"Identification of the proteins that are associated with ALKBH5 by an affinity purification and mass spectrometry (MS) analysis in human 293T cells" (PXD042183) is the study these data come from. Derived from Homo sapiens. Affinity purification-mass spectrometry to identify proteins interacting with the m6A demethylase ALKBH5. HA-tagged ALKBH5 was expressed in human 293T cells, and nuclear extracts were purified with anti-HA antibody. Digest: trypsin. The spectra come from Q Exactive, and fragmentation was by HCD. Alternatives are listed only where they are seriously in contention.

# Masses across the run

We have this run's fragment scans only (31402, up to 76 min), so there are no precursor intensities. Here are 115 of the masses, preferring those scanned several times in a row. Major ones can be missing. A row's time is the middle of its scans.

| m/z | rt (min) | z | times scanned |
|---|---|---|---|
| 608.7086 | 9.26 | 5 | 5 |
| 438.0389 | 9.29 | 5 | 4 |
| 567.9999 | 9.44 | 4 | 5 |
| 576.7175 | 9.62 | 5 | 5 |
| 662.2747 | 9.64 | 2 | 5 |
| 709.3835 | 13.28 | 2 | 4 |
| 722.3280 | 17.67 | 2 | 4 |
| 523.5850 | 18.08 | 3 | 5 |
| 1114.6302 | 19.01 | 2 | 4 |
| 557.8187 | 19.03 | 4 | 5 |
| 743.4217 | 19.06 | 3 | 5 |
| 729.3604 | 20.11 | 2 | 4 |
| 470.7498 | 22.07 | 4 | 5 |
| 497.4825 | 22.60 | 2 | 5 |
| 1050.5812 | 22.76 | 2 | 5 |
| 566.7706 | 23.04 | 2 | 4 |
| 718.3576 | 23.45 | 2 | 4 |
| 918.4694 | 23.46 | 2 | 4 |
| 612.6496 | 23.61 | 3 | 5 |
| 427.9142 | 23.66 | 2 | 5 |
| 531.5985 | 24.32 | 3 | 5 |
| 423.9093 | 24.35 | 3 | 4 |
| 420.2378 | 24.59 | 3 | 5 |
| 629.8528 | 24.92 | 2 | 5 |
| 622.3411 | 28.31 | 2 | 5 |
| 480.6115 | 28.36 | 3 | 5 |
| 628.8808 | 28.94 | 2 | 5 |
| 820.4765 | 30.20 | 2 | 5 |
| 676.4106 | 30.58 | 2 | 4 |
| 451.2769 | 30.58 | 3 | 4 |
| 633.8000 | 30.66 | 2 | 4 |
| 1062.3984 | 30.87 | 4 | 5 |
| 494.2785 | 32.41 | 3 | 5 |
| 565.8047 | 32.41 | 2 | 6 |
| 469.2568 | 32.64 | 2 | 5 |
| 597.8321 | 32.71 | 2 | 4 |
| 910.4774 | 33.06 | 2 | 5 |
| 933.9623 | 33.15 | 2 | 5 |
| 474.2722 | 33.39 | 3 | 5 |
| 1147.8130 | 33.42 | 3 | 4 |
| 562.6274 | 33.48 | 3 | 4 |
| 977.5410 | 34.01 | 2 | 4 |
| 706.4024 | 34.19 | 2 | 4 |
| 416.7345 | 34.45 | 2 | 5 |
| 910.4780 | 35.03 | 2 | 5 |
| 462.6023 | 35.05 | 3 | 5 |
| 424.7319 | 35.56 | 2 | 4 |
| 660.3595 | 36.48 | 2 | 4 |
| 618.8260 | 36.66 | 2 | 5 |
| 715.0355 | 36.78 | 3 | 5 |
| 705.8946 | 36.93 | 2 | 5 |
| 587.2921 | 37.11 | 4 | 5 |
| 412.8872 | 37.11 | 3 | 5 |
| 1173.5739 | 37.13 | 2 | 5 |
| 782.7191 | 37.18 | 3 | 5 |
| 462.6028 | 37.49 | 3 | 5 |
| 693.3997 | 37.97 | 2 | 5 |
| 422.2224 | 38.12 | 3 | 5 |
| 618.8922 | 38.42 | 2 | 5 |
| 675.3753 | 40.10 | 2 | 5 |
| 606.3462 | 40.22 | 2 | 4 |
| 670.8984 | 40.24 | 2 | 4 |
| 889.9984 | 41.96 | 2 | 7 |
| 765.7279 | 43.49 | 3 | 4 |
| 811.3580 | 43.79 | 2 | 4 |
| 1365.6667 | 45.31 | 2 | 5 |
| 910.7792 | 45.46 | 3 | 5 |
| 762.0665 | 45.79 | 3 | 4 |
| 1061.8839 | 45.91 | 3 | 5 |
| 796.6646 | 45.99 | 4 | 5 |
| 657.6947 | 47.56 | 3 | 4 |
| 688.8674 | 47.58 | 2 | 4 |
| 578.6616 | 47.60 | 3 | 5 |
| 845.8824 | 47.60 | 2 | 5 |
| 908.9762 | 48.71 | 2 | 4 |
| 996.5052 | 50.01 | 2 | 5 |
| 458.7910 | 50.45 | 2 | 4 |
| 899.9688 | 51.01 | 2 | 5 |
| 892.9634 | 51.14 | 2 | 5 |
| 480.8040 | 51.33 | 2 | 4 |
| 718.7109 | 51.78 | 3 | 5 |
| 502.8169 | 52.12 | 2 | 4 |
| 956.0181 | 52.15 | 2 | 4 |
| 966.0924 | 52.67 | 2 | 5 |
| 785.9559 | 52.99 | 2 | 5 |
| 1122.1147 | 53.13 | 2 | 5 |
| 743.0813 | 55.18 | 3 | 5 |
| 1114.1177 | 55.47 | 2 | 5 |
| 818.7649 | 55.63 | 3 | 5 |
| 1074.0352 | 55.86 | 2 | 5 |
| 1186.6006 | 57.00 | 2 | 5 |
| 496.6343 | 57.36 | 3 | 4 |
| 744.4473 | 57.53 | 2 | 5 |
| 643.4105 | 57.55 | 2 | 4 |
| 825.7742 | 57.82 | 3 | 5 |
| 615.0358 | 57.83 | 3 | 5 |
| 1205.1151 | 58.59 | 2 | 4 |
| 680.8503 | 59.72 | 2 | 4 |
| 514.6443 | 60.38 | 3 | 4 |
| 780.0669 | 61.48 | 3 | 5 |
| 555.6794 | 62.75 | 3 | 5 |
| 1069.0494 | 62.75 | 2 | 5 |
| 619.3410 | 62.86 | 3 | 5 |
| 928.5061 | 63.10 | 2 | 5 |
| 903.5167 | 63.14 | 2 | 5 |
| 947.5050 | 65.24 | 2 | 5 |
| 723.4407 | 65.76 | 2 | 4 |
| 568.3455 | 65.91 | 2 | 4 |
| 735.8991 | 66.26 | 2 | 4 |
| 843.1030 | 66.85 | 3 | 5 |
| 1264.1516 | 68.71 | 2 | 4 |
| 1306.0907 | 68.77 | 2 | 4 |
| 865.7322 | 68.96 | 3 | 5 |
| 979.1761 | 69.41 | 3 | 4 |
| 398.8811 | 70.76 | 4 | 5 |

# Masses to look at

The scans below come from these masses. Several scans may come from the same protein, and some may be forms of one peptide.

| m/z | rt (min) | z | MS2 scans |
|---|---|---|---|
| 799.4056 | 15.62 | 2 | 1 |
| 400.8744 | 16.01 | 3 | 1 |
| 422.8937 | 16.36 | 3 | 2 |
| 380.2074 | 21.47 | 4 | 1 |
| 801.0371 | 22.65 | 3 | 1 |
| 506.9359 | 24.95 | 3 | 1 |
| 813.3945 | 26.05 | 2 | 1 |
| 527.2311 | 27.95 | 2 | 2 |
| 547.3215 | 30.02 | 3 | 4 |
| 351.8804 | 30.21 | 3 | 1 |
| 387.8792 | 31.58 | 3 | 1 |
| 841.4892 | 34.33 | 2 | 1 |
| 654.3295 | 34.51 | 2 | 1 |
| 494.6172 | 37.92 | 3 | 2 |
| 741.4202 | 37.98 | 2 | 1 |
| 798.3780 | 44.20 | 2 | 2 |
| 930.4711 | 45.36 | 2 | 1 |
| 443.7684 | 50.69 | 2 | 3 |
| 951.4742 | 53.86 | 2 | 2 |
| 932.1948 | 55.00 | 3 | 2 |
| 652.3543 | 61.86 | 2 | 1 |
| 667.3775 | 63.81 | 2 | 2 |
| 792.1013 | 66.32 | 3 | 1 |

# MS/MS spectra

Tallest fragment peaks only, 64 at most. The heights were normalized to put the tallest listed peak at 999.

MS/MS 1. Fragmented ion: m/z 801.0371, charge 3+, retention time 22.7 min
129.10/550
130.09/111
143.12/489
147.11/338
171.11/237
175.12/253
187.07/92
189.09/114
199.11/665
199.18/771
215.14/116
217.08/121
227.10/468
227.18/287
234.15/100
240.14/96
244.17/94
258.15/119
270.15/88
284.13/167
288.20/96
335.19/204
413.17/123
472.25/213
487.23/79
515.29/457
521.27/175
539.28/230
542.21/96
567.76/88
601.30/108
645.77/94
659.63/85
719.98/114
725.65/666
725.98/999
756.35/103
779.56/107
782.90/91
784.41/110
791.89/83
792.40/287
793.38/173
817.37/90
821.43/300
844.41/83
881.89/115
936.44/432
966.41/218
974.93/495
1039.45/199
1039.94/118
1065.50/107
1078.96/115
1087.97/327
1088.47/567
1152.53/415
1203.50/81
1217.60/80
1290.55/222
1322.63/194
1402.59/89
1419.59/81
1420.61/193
Suggested sequence: LLPEGEETLESDDEKDEHTSK [99%]
From: UPF0690 protein C1orf52 (C1orf52, Q8N6N3)
Fragment assignments: 129.10 y1-H2O, 130.09 y1-NH3, 147.11 y1, 199.18 a2, 227.18 b2, 234.15 y2, 284.13 int(PEG), 335.19 y3, 413.17 int(PEGE), 472.25 y4, 487.23 y8++, 542.21 int(PEGEE), 601.30 y5, 645.77 y11++, 725.65 y19+++, 725.98 y19+++ iso1, 817.37 y14++, 844.41 y7, 881.89 y15++, 966.41 y17-NH3++, 974.93 y17++, 1039.45 y18++, 1078.96 y19-H2O++, 1087.97 y19++, 1088.47 y9, 1203.50 y10, 1290.55 y11, 1402.59 y12-NH3, 1419.59 y12

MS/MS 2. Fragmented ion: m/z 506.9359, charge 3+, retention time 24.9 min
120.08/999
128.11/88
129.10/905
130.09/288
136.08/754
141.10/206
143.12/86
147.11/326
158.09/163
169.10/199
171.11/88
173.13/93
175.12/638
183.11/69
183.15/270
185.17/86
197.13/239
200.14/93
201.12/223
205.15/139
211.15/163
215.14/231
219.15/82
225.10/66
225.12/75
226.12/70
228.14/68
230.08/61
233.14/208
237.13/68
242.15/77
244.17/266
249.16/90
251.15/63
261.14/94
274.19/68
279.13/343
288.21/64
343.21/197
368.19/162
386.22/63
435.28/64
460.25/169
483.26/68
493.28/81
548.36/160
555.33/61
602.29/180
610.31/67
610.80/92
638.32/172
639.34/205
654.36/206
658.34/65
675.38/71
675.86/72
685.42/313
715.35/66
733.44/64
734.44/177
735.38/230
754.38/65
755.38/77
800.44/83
Suggested sequence: APLQGDHN(+0.98)HLFIR [95%]
From: RNA polymerase-associated protein LEO1 (LEO1, Q8WVC0)
Fragment assignments: 120.08 immonium F, 141.10 a2, 158.09 y1-NH3, 169.10 b2, 175.12 y1, 288.21 y2, 343.21 y5++, 435.28 y3, 483.26 y12+++, 548.36 y4, 610.31 y10-H2O++, 610.80 y10-NH3++, 675.86 y11++, 685.42 y5, 800.44 y6

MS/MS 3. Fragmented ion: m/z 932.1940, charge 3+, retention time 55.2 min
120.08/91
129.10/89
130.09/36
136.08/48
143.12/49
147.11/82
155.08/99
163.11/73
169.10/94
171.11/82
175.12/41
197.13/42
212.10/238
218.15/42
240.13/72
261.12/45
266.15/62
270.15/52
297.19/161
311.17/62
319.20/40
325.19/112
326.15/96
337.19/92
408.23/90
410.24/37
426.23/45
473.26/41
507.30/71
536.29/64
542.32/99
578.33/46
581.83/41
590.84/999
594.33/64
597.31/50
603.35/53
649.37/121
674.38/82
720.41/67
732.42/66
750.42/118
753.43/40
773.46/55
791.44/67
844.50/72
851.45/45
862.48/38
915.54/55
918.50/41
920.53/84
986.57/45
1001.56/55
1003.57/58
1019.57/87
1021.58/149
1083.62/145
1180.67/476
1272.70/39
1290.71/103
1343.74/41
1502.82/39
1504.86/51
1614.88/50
Suggested sequence: AVTPPMPLLTPATPGGLPPAAAVAAAAATAK [99%]
From: Poly(U)-binding-splicing factor PUF60 (PUF60, Q9UHX1)
Fragment assignments: 129.10 y1-H2O, 130.09 y1-NH3, 143.12 a2, 147.11 y1, 155.08 int(PG), 169.10 int(PA), 171.11 b2, 212.10 int(PGG), 218.15 y2, 240.13 int(PAA), 266.15 int(PPA), 270.15 int(TPA), 311.17 int(PAAA), 319.20 y3, 325.19 int(PGGL), 326.15 int(PPM), 337.19 int(PPAA), 408.23 int(PPAAA), 410.24 int(PAAAV), 507.30 int(PPAAAV), 536.29 int(PPMPL), 542.32 y13++, 581.83 y14-H2O++, 590.84 y14++, 597.31 b6, 603.35 y7, 649.37 int(PPMPLL), 674.38 y8, 773.46 y9, 844.50 y10, 915.54 y11, 920.53 b9, 986.57 y12, 1003.57 b10-H2O, 1021.58 b10, 1083.62 y13, 1180.67 y14, 1272.70 b13-H2O, 1290.71 b13, 1504.86 y18

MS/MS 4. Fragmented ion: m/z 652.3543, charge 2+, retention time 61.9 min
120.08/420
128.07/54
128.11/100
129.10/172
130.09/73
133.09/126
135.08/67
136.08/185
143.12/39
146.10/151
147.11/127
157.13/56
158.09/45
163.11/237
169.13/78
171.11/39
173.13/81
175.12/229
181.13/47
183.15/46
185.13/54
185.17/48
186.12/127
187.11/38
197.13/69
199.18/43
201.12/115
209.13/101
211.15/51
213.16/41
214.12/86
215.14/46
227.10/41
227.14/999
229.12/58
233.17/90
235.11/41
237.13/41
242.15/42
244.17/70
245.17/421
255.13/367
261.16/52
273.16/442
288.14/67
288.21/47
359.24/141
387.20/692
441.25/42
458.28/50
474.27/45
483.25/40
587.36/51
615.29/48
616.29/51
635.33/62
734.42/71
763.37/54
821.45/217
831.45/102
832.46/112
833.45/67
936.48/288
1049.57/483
Suggested sequence: (+26.02)-EVLDSFLDLAR [70%]; or another sequence or form [30%]
From: Neutral amino acid transporter B(0) (SLC1A5, Q15758), if the peptide is right
Fragment assignments: 120.08 immonium F, 128.07 a1, 157.13 int(LA-CO), 158.09 y1-NH3, 175.12 y1, 185.13 int(LA), 185.17 int(VL-CO), 201.12 int(LD-CO), 213.16 int(VL), 227.14 a2, 229.12 int(LD), 233.17 int(FL-CO), 235.11 int(SF), 237.13 b2-H2O, 255.13 b2, 261.16 int(FL), 359.24 y3, 474.27 y4, 483.25 b4, 587.36 y5, 734.42 y6, 821.45 y7, 936.48 y8, 1049.57 y9

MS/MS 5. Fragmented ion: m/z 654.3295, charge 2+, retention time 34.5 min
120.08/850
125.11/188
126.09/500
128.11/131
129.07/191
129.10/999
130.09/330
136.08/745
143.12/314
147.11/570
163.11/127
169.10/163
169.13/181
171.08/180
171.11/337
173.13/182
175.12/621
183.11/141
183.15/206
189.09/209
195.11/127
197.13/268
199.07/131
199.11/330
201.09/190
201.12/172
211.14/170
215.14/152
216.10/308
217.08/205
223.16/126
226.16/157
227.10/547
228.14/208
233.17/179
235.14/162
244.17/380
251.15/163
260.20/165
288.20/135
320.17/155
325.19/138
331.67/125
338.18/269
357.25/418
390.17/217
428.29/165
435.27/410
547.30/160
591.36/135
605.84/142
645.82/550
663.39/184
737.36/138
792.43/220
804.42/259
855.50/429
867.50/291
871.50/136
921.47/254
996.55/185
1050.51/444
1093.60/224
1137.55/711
Suggested sequence: (+42.01)-KSEEEIDFLR [90%]
From: Eukaryotic translation initiation factor 3 subunit L (EIF3L, Q9Y262)
Fragment assignments: 120.08 immonium F, 143.12 a1, 171.11 b1, 175.12 y1, 288.20 y2, 435.27 y3, 645.82 precursor-NH3++, 663.39 y5, 792.43 y6, 921.47 y7, 1050.51 y8, 1137.55 y9

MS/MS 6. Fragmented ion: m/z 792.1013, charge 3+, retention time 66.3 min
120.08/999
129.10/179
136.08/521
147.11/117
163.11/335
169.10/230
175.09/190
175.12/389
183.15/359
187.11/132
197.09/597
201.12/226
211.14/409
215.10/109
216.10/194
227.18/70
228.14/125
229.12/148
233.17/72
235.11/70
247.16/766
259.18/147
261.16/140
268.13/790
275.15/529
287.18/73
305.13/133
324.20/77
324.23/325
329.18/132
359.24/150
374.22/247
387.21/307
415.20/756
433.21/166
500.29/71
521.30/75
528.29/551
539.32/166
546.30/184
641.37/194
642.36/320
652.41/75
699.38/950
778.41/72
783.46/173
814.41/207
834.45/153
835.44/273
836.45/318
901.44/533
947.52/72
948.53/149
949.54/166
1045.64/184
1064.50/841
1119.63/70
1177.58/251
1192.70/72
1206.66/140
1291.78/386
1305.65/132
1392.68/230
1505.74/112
Suggested sequence: (+42.01)-TAAFLLPILSQIYSDGPGEALR [65%]; or another sequence or form [35%]
From: ATP-dependent RNA helicase DDX3X (DDX3X, O00571), if the peptide is right
Fragment assignments: 120.08 immonium F, 136.08 immonium Y, 175.12 y1, 183.15 int(LP-CO), 187.11 a2, 197.09 b2-H2O, 201.12 int(LS), 211.14 int(LP), 215.10 b2, 216.10 int(SQ), 227.18 int(LL), 233.17 int(FL-CO), 261.16 int(FL), 268.13 b3-H2O, 324.23 int(LLP), 329.18 int(LSQ), 359.24 y3, 415.20 b4-H2O, 433.21 b4, 528.29 b5-H2O, 539.32 int(PILSQ), 546.30 b5, 641.37 b6-H2O, 642.36 y6, 652.41 int(PILSQI), 699.38 y7, 814.41 y8, 901.44 y9, 1064.50 y10, 1177.58 y11, 1305.65 y12, 1392.68 y13

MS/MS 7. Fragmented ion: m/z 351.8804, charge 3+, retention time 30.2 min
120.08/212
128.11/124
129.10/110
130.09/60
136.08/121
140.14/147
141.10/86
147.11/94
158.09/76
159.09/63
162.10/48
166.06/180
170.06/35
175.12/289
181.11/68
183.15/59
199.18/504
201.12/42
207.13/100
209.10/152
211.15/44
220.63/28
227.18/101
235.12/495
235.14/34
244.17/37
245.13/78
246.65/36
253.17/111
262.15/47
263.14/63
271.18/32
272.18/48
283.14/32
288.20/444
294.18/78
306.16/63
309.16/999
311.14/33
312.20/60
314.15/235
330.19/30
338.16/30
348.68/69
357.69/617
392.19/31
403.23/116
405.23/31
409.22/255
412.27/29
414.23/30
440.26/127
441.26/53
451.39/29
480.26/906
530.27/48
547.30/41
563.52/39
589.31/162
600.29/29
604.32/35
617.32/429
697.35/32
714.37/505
Suggested sequence: LLLPHAFSR [99%]
From: Proline-rich protein PRCC (PRCC, Q92733)
Fragment assignments: 120.08 immonium F, 158.09 y1-NH3, 175.12 y1, 181.11 int(HA-CO), 183.15 int(LP-CO), 199.18 a2, 207.13 int(PH-CO), 209.10 int(HA), 211.15 int(LP), 227.18 b2, 235.12 int(PH), 245.13 y2-NH3, 262.15 y2, 306.16 int(PHA), 309.16 y5++, 348.68 y6-H2O++, 357.69 y6++, 392.19 y3-NH3, 405.23 y7-H2O++, 409.22 y3, 414.23 y7++, 440.26 b8++, 480.26 y4, 600.29 y5-NH3, 617.32 y5, 697.35 y6-NH3, 714.37 y6

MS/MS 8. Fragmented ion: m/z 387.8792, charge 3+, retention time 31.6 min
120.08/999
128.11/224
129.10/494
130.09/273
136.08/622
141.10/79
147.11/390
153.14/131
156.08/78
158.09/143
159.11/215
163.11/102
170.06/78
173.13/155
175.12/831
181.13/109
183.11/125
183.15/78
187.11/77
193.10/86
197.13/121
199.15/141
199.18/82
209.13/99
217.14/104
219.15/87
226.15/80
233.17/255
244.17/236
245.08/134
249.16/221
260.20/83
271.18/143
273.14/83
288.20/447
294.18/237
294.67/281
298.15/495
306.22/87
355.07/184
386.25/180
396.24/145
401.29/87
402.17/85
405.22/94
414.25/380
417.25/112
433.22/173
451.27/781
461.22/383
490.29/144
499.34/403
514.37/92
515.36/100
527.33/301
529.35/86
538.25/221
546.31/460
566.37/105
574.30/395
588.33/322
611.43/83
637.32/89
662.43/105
Suggested sequence: (+26.02)-RDYLHYIR [75%]; or another sequence or form [25%]
From: Small ribosomal subunit protein uS17 (RPS11, P62280), if the peptide is right
Fragment assignments: 136.08 immonium Y, 158.09 y1-NH3, 175.12 y1, 271.18 y2-NH3, 288.20 y2, 294.67 y4++, 298.15 b2, 433.22 a3, 451.27 y3, 461.22 b3, 546.31 a4, 574.30 b4, 588.33 y4

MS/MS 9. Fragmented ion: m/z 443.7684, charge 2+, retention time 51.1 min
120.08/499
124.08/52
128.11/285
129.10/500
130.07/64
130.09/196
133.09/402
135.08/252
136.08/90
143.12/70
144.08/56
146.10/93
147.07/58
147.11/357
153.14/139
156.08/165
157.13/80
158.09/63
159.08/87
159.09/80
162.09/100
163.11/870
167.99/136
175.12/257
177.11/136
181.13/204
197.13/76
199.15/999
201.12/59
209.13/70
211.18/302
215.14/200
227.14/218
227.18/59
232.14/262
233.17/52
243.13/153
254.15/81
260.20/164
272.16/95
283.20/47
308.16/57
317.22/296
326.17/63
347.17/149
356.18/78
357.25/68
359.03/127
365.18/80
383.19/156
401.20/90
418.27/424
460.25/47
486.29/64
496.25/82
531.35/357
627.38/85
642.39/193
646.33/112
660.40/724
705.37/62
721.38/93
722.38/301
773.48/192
Suggested sequence: MLRELPK [90%]
From: PDZ domain-containing protein GIPC3 (GIPC3, Q8TF64)
Fragment assignments: 129.10 y1-H2O, 130.09 y1-NH3, 147.11 y1, 227.14 y2-NH3, 357.25 y3, 486.29 y4, 642.39 y5

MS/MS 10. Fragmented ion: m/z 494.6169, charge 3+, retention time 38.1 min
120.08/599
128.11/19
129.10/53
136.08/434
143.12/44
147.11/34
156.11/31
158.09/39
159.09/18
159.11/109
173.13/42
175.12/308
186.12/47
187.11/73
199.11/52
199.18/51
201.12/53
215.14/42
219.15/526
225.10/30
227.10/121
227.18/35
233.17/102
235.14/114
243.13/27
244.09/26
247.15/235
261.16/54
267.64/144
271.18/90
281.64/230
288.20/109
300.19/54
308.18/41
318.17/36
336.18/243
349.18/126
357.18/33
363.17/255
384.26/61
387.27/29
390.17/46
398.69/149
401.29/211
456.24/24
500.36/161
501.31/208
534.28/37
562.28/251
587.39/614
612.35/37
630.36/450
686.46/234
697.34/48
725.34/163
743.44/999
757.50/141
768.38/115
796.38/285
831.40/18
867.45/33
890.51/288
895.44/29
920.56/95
Suggested sequence: (+42.01)-RHPEYAVSVLLR [85%]; or another sequence or form [15%]
From: Albumin (ALB, P02769, Bos taurus), a common contaminant
Fragment assignments: 136.08 immonium Y, 158.09 y1-NH3, 159.11 int(VS-CO), 175.12 y1, 187.11 int(VS), 199.11 int(PE-CO), 199.18 int(LL-CO), 227.10 int(PE), 227.18 int(LL), 271.18 y2-NH3, 281.64 b4++, 288.20 y2, 300.19 int(SVL), 308.18 a2, 318.17 b2-H2O, 336.18 b2, 363.17 b5++, 384.26 y3-NH3, 390.17 int(PEY), 398.69 b6++, 401.29 y3, 500.36 y4, 534.28 a4, 562.28 b4, 587.39 y5, 686.46 y6, 697.34 a5, 725.34 b5, 757.50 y7, 768.38 a6, 796.38 b6, 867.45 a7, 895.44 b7, 920.56 y8

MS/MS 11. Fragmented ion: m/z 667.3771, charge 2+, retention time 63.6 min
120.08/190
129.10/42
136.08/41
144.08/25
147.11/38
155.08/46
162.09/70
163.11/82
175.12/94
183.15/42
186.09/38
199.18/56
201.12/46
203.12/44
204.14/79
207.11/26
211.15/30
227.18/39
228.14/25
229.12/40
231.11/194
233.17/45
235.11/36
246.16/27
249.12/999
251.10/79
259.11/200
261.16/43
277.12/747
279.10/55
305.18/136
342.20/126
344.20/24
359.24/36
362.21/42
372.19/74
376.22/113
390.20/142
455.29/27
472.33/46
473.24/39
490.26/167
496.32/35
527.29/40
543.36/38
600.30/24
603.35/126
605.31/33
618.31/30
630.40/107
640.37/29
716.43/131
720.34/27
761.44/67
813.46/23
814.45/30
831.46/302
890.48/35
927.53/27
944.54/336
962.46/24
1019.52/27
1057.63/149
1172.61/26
Suggested sequence: (+42.01)-SFLLDLLNATGK [80%]; or another sequence or form [20%]
From: ATP-dependent RNA helicase DDX3X (DDX3X, O00571), if the peptide is right
Fragment assignments: 120.08 immonium F, 129.10 y1-H2O, 147.11 y1, 186.09 int(NA), 199.18 int(LL-CO), 201.12 int(LD-CO), 204.14 y2, 227.18 int(LL), 228.14 int(LN), 229.12 int(LD), 233.17 int(FL-CO), 249.12 a2, 259.11 b2-H2O, 261.16 int(FL), 277.12 b2, 305.18 y3, 342.20 int(LLD), 362.21 a3, 372.19 b3-H2O, 376.22 y4, 390.20 b3, 455.29 int(LLDL), 473.24 y5-NH3, 490.26 y5, 600.30 b5-H2O, 603.35 y6, 618.31 b5, 716.43 y7, 813.46 y8-H2O, 831.46 y8, 927.53 y9-NH3, 944.54 y9, 1057.63 y10

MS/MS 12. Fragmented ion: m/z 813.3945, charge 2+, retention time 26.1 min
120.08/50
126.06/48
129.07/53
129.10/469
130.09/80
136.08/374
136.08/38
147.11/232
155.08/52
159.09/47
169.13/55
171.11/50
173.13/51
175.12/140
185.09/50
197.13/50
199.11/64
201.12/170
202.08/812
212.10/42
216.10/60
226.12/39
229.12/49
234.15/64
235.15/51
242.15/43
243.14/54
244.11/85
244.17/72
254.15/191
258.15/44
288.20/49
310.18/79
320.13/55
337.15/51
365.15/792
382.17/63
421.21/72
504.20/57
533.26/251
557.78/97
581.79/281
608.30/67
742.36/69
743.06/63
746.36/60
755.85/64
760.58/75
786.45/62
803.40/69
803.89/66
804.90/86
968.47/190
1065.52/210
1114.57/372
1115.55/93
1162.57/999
Suggested sequence: SNYVPPPETYTTEK [99%]
From: UPF0690 protein C1orf52 (C1orf52, Q8N6N3)
Fragment assignments: 129.10 y1-H2O, 130.09 y1-NH3, 136.08 immonium Y, 147.11 y1, 169.13 int(VP-CO), 197.13 int(VP), 202.08 b2, 258.15 y2-H2O, 337.15 a3, 365.15 b3, 421.21 int(PPPE), 533.26 y9++, 581.79 y10++, 742.36 y6, 968.47 y8, 1065.52 y9, 1162.57 y10

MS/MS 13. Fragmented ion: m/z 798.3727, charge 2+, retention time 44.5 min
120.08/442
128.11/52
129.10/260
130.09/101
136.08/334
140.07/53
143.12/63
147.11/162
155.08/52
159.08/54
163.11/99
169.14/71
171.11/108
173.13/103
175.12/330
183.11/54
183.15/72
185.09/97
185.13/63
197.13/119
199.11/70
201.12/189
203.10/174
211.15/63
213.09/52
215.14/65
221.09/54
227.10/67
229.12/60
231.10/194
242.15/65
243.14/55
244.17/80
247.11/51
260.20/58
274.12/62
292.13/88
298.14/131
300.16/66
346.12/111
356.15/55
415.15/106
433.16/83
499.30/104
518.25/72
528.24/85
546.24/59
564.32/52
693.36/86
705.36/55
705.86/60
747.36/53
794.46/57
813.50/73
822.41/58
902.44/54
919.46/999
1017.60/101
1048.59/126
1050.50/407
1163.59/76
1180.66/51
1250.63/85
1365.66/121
Suggested sequence: TEDSLMPEEEFLR [99%]
From: Splicing factor 3A subunit 1 (SF3A1, Q15459)
Fragment assignments: 120.08 immonium F, 173.13 int(SL-CO), 175.12 y1, 183.11 int(SL-H2O), 199.11 int(PE-CO), 201.12 int(SL), 203.10 a2, 213.09 b2-H2O, 227.10 int(PE), 231.10 b2, 346.12 b3, 356.15 int(PEE), 415.15 b4-H2O, 433.16 b4, 518.25 a5, 528.24 b5-H2O, 546.24 b5, 564.32 y4, 693.36 y5, 822.41 y6, 902.44 y7-NH3, 919.46 y7, 1050.50 y8, 1163.59 y9, 1250.63 y10

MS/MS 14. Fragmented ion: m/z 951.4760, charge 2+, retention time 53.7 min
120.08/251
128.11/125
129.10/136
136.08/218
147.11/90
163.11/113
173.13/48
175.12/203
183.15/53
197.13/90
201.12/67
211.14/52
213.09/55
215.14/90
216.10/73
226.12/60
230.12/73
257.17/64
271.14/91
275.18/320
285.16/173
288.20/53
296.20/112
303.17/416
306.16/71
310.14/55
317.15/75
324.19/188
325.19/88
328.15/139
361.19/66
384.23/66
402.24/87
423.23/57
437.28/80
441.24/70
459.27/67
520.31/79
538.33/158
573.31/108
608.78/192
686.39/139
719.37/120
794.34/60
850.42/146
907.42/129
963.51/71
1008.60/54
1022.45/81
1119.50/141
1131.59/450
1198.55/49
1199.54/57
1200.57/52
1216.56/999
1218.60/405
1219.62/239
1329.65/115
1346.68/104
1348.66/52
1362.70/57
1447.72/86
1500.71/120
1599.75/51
Suggested sequence: (+42.01)-LFVGNLPPDITEEEMR [85%]; or another sequence or form [15%]
From: Non-POU domain-containing octamer-binding protein (NONO, Q15233)
Fragment assignments: 120.08 immonium F, 128.11 a1, 175.12 y1, 183.15 int(LP-CO), 197.13 int(IT-H2O), 211.14 int(LP), 213.09 int(PD), 215.14 int(IT), 275.18 a2, 285.16 b2-H2O, 303.17 b2, 306.16 y2, 310.14 int(PPD), 325.19 int(NLP), 384.23 b3-H2O, 402.24 b3, 423.23 int(LPPD), 459.27 b4, 573.31 b5, 608.78 y10++, 686.39 b6, 794.34 y6, 907.42 y7, 1022.45 y8, 1119.50 y9, 1198.55 y10-H2O, 1199.54 y10-NH3, 1216.56 y10, 1329.65 y11, 1500.71 y13

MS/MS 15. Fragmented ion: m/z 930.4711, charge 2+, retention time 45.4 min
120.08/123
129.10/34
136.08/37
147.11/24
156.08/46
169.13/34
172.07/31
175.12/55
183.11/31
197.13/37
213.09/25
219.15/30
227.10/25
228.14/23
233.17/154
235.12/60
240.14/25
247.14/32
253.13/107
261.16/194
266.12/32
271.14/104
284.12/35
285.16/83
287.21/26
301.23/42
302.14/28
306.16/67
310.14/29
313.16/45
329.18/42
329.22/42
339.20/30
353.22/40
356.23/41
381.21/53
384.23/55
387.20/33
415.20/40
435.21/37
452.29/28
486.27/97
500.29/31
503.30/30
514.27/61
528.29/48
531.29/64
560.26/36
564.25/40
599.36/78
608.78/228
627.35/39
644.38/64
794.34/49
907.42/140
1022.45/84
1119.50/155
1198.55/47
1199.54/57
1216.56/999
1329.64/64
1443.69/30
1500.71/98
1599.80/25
Relative to scan 14, the neutral mass is about 42.01 Da lighter. The peaks in common include scan 14's y6, y7, y8, y9, y10, y10++, y11 and y13. Shifted by that mass: scan 14's b2 to 261.16, b5 to 531.29, b6 to 644.38.
Suggested sequence: LFVGNLPPDITEEEMR [99%]
From: Non-POU domain-containing octamer-binding protein (NONO, Q15233)
Fragment assignments: 120.08 immonium F, 172.07 int(GN), 175.12 y1, 213.09 int(PD), 219.15 int(FV-CO), 228.14 int(NL), 233.17 a2, 247.14 int(FV), 261.16 b2, 271.14 int(VGN), 285.16 int(GNL), 306.16 y2, 310.14 int(PPD), 384.23 int(VGNL), 435.21 y3, 503.30 a5, 514.27 b5-NH3, 531.29 b5, 560.26 y9++, 564.25 y4, 608.78 y10++, 627.35 b6-NH3, 644.38 b6, 794.34 y6, 907.42 y7, 1022.45 y8, 1119.50 y9, 1198.55 y10-H2O, 1199.54 y10-NH3, 1216.56 y10, 1329.64 y11, 1443.69 y12, 1500.71 y13

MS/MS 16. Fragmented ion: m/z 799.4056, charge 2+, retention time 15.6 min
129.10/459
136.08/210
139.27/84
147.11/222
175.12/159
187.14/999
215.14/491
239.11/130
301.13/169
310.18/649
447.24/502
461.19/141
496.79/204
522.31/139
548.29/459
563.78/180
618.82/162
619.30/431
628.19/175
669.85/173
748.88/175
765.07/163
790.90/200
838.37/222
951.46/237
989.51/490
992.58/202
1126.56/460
Suggested sequence: TLEQHDNIVTHYK [99%]
From: General vesicular transport factor p115 (USO1, O60763)
Fragment assignments: 129.10 y1-H2O, 136.08 immonium Y, 147.11 y1, 187.14 a2, 215.14 b2, 239.11 int(TH), 301.13 int(HY), 310.18 y2, 447.24 y3, 548.29 y4, 563.78 y9++, 618.82 y10-H2O++, 619.30 y10-NH3++, 748.88 y12++, 790.90 precursor-NH3++, 838.37 b7, 951.46 b8, 989.51 y8, 1126.56 y9

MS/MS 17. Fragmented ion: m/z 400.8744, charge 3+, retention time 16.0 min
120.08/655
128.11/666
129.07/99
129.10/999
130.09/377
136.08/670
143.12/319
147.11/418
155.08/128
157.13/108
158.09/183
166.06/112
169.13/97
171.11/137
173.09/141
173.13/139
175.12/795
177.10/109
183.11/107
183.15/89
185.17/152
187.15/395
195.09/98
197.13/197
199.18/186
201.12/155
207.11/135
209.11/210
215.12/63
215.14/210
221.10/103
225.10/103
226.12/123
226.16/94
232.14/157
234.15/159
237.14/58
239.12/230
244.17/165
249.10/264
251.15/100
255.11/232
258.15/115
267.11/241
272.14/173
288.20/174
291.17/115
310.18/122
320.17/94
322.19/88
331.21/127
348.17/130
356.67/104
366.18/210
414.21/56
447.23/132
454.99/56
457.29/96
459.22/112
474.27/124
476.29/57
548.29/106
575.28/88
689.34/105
Suggested sequence: KDSFFSNISR [50%]; or another sequence or form [50%]
From: TBC1 domain family member 5 (TBC1D5, Q92609), if the peptide is right
Fragment assignments: 120.08 immonium F, 158.09 y1-NH3, 175.12 y1, 226.12 b2-H2O, 356.67 b6++

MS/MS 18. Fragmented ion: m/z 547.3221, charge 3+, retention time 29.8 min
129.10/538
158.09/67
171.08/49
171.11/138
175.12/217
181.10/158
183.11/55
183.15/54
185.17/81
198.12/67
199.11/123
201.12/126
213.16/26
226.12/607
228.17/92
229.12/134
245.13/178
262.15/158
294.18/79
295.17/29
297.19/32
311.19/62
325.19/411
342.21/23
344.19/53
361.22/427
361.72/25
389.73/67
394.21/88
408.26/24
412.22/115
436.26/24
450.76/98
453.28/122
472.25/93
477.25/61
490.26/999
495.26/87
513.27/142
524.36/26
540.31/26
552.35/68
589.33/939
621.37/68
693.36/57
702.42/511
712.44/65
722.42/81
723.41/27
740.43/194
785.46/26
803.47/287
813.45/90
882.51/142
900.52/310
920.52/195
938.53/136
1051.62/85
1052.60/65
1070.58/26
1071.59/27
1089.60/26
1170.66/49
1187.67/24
Suggested sequence: KVPQVSTPTLVEVSR [99%]
From: Albumin (ALB, P02769, Bos taurus), a common contaminant
Fragment assignments: 158.09 y1-NH3, 171.11 int(TP-CO), 175.12 y1, 181.10 int(TP-H2O), 185.17 int(LV-CO), 198.12 int(PQ-CO), 199.11 int(TP), 201.12 int(VE-CO), 213.16 int(LV), 226.12 int(PQ), 228.17 b2, 229.12 int(VE), 245.13 y2-NH3, 262.15 y2, 295.17 y5++, 311.19 b6-H2O++, 325.19 int(VPQ), 342.21 int(LVE), 344.19 y3-NH3, 361.22 y3, 361.72 b7-H2O++, 412.22 int(PQVS), 436.26 b4-NH3, 450.76 y8++, 453.28 b4, 472.25 y4-H2O, 490.26 y4, 513.27 int(PQVST), 540.31 int(PTLVE), 552.35 b5, 589.33 y5, 621.37 b6-H2O, 702.42 y6, 712.44 a7, 722.42 b7-H2O, 723.41 b7-NH3, 740.43 b7, 785.46 y7-H2O, 803.47 y7, 882.51 y8-H2O, 900.52 y8, 920.52 b9-H2O, 938.53 b9, 1051.62 b10, 1070.58 y10-H2O, 1071.59 y10-H2O iso1, 1187.67 y11

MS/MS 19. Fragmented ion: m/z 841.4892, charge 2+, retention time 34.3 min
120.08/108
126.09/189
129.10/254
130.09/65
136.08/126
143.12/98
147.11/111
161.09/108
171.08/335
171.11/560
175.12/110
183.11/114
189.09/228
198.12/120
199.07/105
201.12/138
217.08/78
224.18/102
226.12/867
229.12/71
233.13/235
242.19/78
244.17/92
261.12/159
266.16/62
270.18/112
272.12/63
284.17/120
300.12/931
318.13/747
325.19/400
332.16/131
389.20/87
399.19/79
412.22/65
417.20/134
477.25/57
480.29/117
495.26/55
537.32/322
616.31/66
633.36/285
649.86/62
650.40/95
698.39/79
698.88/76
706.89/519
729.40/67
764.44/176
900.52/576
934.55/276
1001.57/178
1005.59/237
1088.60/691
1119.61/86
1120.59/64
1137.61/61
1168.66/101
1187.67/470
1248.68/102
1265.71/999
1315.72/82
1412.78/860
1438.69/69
Suggested sequence: (+42.01)-KVPQVSTPTLVEVSR [45%]; or K(+42.01)VPQVSTPTLVEVSR [10%]; or another sequence or form [45%]
Localization is not certain.
From: Albumin (ALB, P02769, Bos taurus), a common contaminant, if the peptide is right
Fragment assignments, taking the likeliest candidate: 143.12 a1, 171.11 b1, 175.12 y1, 242.19 a2, 270.18 b2, 325.19 int(VPQ), 412.22 int(PQVS), 706.89 y13++, 900.52 y8, 1001.57 y9, 1088.60 y10, 1187.67 y11, 1315.72 y12, 1412.78 y13

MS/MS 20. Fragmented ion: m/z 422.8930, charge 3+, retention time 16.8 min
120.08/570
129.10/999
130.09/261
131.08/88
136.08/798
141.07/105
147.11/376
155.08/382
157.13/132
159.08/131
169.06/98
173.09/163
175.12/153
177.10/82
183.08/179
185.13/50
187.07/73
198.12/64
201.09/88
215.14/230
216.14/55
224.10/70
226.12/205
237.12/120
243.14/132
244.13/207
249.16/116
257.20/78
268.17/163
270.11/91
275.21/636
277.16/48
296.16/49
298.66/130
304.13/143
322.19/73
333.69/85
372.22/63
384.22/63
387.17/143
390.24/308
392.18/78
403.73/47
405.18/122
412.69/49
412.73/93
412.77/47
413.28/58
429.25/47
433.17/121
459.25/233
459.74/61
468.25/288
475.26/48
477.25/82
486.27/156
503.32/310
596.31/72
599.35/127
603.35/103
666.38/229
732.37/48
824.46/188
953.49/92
Suggested sequence: EAIEGTYIDKK [99%]
From: Small ribosomal subunit protein uS17 (RPS11, P62280)
Fragment assignments: 129.10 y1-H2O, 130.09 y1-NH3, 131.08 int(GT-CO), 136.08 immonium Y, 141.07 int(GT-H2O), 147.11 y1, 157.13 int(AI-CO), 159.08 int(GT), 169.06 int(EG-H2O), 173.09 a2, 183.08 b2-H2O, 185.13 int(AI), 187.07 int(EG), 201.09 b2, 215.14 int(IE-CO), 216.14 int(DK-CO), 243.14 int(IE), 244.13 int(DK), 249.16 int(YI-CO), 257.20 y2-H2O, 275.21 y2, 277.16 int(YI), 296.16 b3-H2O, 333.69 y5++, 372.22 y3-H2O, 384.22 y6++, 390.24 y3, 392.18 int(YID), 403.73 y7-H2O++, 412.73 y7++, 468.25 y8-H2O++, 477.25 y8++, 503.32 y4, 666.38 y5, 824.46 y7, 953.49 y8

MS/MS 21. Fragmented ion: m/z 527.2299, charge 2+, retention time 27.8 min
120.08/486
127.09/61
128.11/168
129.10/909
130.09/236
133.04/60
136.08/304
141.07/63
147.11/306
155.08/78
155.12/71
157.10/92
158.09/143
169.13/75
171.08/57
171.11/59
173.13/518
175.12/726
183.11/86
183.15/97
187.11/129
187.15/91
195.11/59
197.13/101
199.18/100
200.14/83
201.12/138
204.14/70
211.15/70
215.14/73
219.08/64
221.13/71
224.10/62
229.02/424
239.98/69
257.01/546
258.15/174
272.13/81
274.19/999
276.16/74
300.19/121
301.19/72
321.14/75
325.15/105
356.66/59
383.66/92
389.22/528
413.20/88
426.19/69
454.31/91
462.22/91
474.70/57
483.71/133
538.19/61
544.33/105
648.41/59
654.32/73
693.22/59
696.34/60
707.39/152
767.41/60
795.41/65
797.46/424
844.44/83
Suggested sequence: unknown

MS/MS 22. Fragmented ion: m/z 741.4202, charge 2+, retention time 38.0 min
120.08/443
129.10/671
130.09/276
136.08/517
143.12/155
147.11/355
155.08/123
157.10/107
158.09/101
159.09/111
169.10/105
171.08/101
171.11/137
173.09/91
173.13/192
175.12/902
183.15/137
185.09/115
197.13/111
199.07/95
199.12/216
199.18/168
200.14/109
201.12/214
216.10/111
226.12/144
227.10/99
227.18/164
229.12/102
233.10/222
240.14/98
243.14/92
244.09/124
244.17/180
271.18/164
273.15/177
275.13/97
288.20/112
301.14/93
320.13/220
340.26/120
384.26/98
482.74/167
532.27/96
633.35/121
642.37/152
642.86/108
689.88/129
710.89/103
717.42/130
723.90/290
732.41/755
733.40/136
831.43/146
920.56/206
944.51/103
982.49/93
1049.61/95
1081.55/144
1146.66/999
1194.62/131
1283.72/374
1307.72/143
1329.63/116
Same neutral mass as scan 10, at another charge and at about the same time. Shared peaks include that scan's y1, y2 and y8.
Suggested sequence: (+42.01)-RHPEYAVSVLLR [85%]; or another sequence or form [15%]
From: Albumin (ALB, P02769, Bos taurus), a common contaminant
Fragment assignments: 136.08 immonium Y, 143.12 int(AV-CO), 158.09 y1-NH3, 171.11 int(AV), 175.12 y1, 199.12 b1, 199.18 int(LL-CO), 227.10 int(PE), 227.18 int(LL), 271.18 y2-NH3, 288.20 y2, 384.26 y3-NH3, 482.74 b8-H2O++, 532.27 b9-H2O++, 633.35 y11-H2O++, 642.37 y11++, 732.41 precursor-H2O++, 920.56 y8, 982.49 b8, 1049.61 y9, 1081.55 b9, 1146.66 y10, 1194.62 b10, 1283.72 y11, 1307.72 b11

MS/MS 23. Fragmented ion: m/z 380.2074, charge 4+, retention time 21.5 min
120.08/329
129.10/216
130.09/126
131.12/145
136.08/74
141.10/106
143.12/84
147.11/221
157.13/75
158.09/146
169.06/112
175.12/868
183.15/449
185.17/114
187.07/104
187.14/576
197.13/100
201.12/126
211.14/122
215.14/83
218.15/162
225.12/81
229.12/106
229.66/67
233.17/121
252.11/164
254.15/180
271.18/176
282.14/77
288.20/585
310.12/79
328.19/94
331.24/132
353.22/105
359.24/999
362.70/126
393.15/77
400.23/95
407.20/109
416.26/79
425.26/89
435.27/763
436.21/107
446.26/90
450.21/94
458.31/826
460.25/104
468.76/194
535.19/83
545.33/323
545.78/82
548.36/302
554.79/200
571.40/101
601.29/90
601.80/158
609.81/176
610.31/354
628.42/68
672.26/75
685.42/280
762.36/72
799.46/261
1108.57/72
Relative to scan 2, this peptide measures about 0.99 Da lighter. Recurring here: that scan's y1, y2, y3, y4 and y5. Shifted by that mass: scan 2's y6 to 799.46.
Suggested sequence: APLQGDHNHLFIR [99%]
From: RNA polymerase-associated protein LEO1 (LEO1, Q8WVC0)
Fragment assignments: 120.08 immonium F, 141.10 a2, 158.09 y1-NH3, 175.12 y1, 271.18 y2-NH3, 288.20 y2, 310.12 int(GDH), 400.23 y6++, 435.27 y3, 460.25 y7-NH3++, 468.76 y7++, 545.78 y9-H2O++, 548.36 y4, 554.79 y9++, 609.81 y10-H2O++, 610.31 y10-NH3++, 685.42 y5, 799.46 y6, 1108.57 y9
Further peaks fit a co-eluting peptide: EGIVALR (2+, m/z 379.23): 187.07 b2, 359.24 y3, 458.31 y4, 571.40 y5, 628.42 y6

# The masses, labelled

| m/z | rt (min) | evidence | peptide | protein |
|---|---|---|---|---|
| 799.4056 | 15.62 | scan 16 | TLEQHDNIVTHYK | USO1 |
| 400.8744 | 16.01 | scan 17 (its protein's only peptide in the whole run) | KDSFFSNISR (uncertain) | TBC1D5, if the peptide is right (rests on one peptide) |
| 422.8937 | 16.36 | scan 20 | EAIEGTYIDKK | RPS11 |
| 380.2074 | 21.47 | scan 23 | APLQGDHNHLFIR | LEO1 |
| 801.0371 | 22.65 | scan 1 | LLPEGEETLESDDEKDEHTSK | C1orf52 |
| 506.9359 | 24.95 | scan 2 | APLQGDHN(+0.98)HLFIR | LEO1 |
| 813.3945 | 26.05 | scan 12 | SNYVPPPETYTTEK | C1orf52 |
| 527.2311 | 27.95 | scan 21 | unlabelled | - |
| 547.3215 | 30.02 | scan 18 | KVPQVSTPTLVEVSR | ALB of Bos taurus, a contaminant |
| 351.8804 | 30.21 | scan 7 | LLLPHAFSR | PRCC |
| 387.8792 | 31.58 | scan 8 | (+26.02)-RDYLHYIR (uncertain) | RPS11, if the peptide is right |
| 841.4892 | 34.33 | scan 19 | (+42.01)-KVPQVSTPTLVEVSR (only a guess) | ALB of Bos taurus, a contaminant, if the peptide is right |
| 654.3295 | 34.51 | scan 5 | (+42.01)-KSEEEIDFLR | EIF3L |
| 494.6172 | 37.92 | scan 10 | (+42.01)-RHPEYAVSVLLR | ALB of Bos taurus, a contaminant |
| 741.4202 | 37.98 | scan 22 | (+42.01)-RHPEYAVSVLLR | ALB of Bos taurus, a contaminant |
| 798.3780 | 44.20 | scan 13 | TEDSLMPEEEFLR | SF3A1 |
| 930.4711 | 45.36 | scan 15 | LFVGNLPPDITEEEMR | NONO |
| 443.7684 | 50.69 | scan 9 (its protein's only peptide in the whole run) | MLRELPK | GIPC3 (rests on one peptide) |
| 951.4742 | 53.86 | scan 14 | (+42.01)-LFVGNLPPDITEEEMR | NONO |
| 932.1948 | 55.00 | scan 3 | AVTPPMPLLTPATPGGLPPAAAVAAAAATAK | PUF60 |
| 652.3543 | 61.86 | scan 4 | (+26.02)-EVLDSFLDLAR (uncertain) | SLC1A5, if the peptide is right |
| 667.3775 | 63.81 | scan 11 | (+42.01)-SFLLDLLNATGK (uncertain) | DDX3X, if the peptide is right |
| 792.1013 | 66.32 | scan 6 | (+42.01)-TAAFLLPILSQIYSDGPGEALR (uncertain) | DDX3X, if the peptide is right |

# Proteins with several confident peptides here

- Scans 1 and 12: 2 peptides of UPF0690 protein C1orf52 (C1orf52, Q8N6N3). These scans cover residues 102-115 and 148-168 of its 182 residues.
- Scans 10, 18 and 22: 2 peptides of Albumin (ALB, P02769, Bos taurus), a common contaminant. These scans cover residues 360-371 and 437-451 of its 607 residues. Scan 19 may belong here too.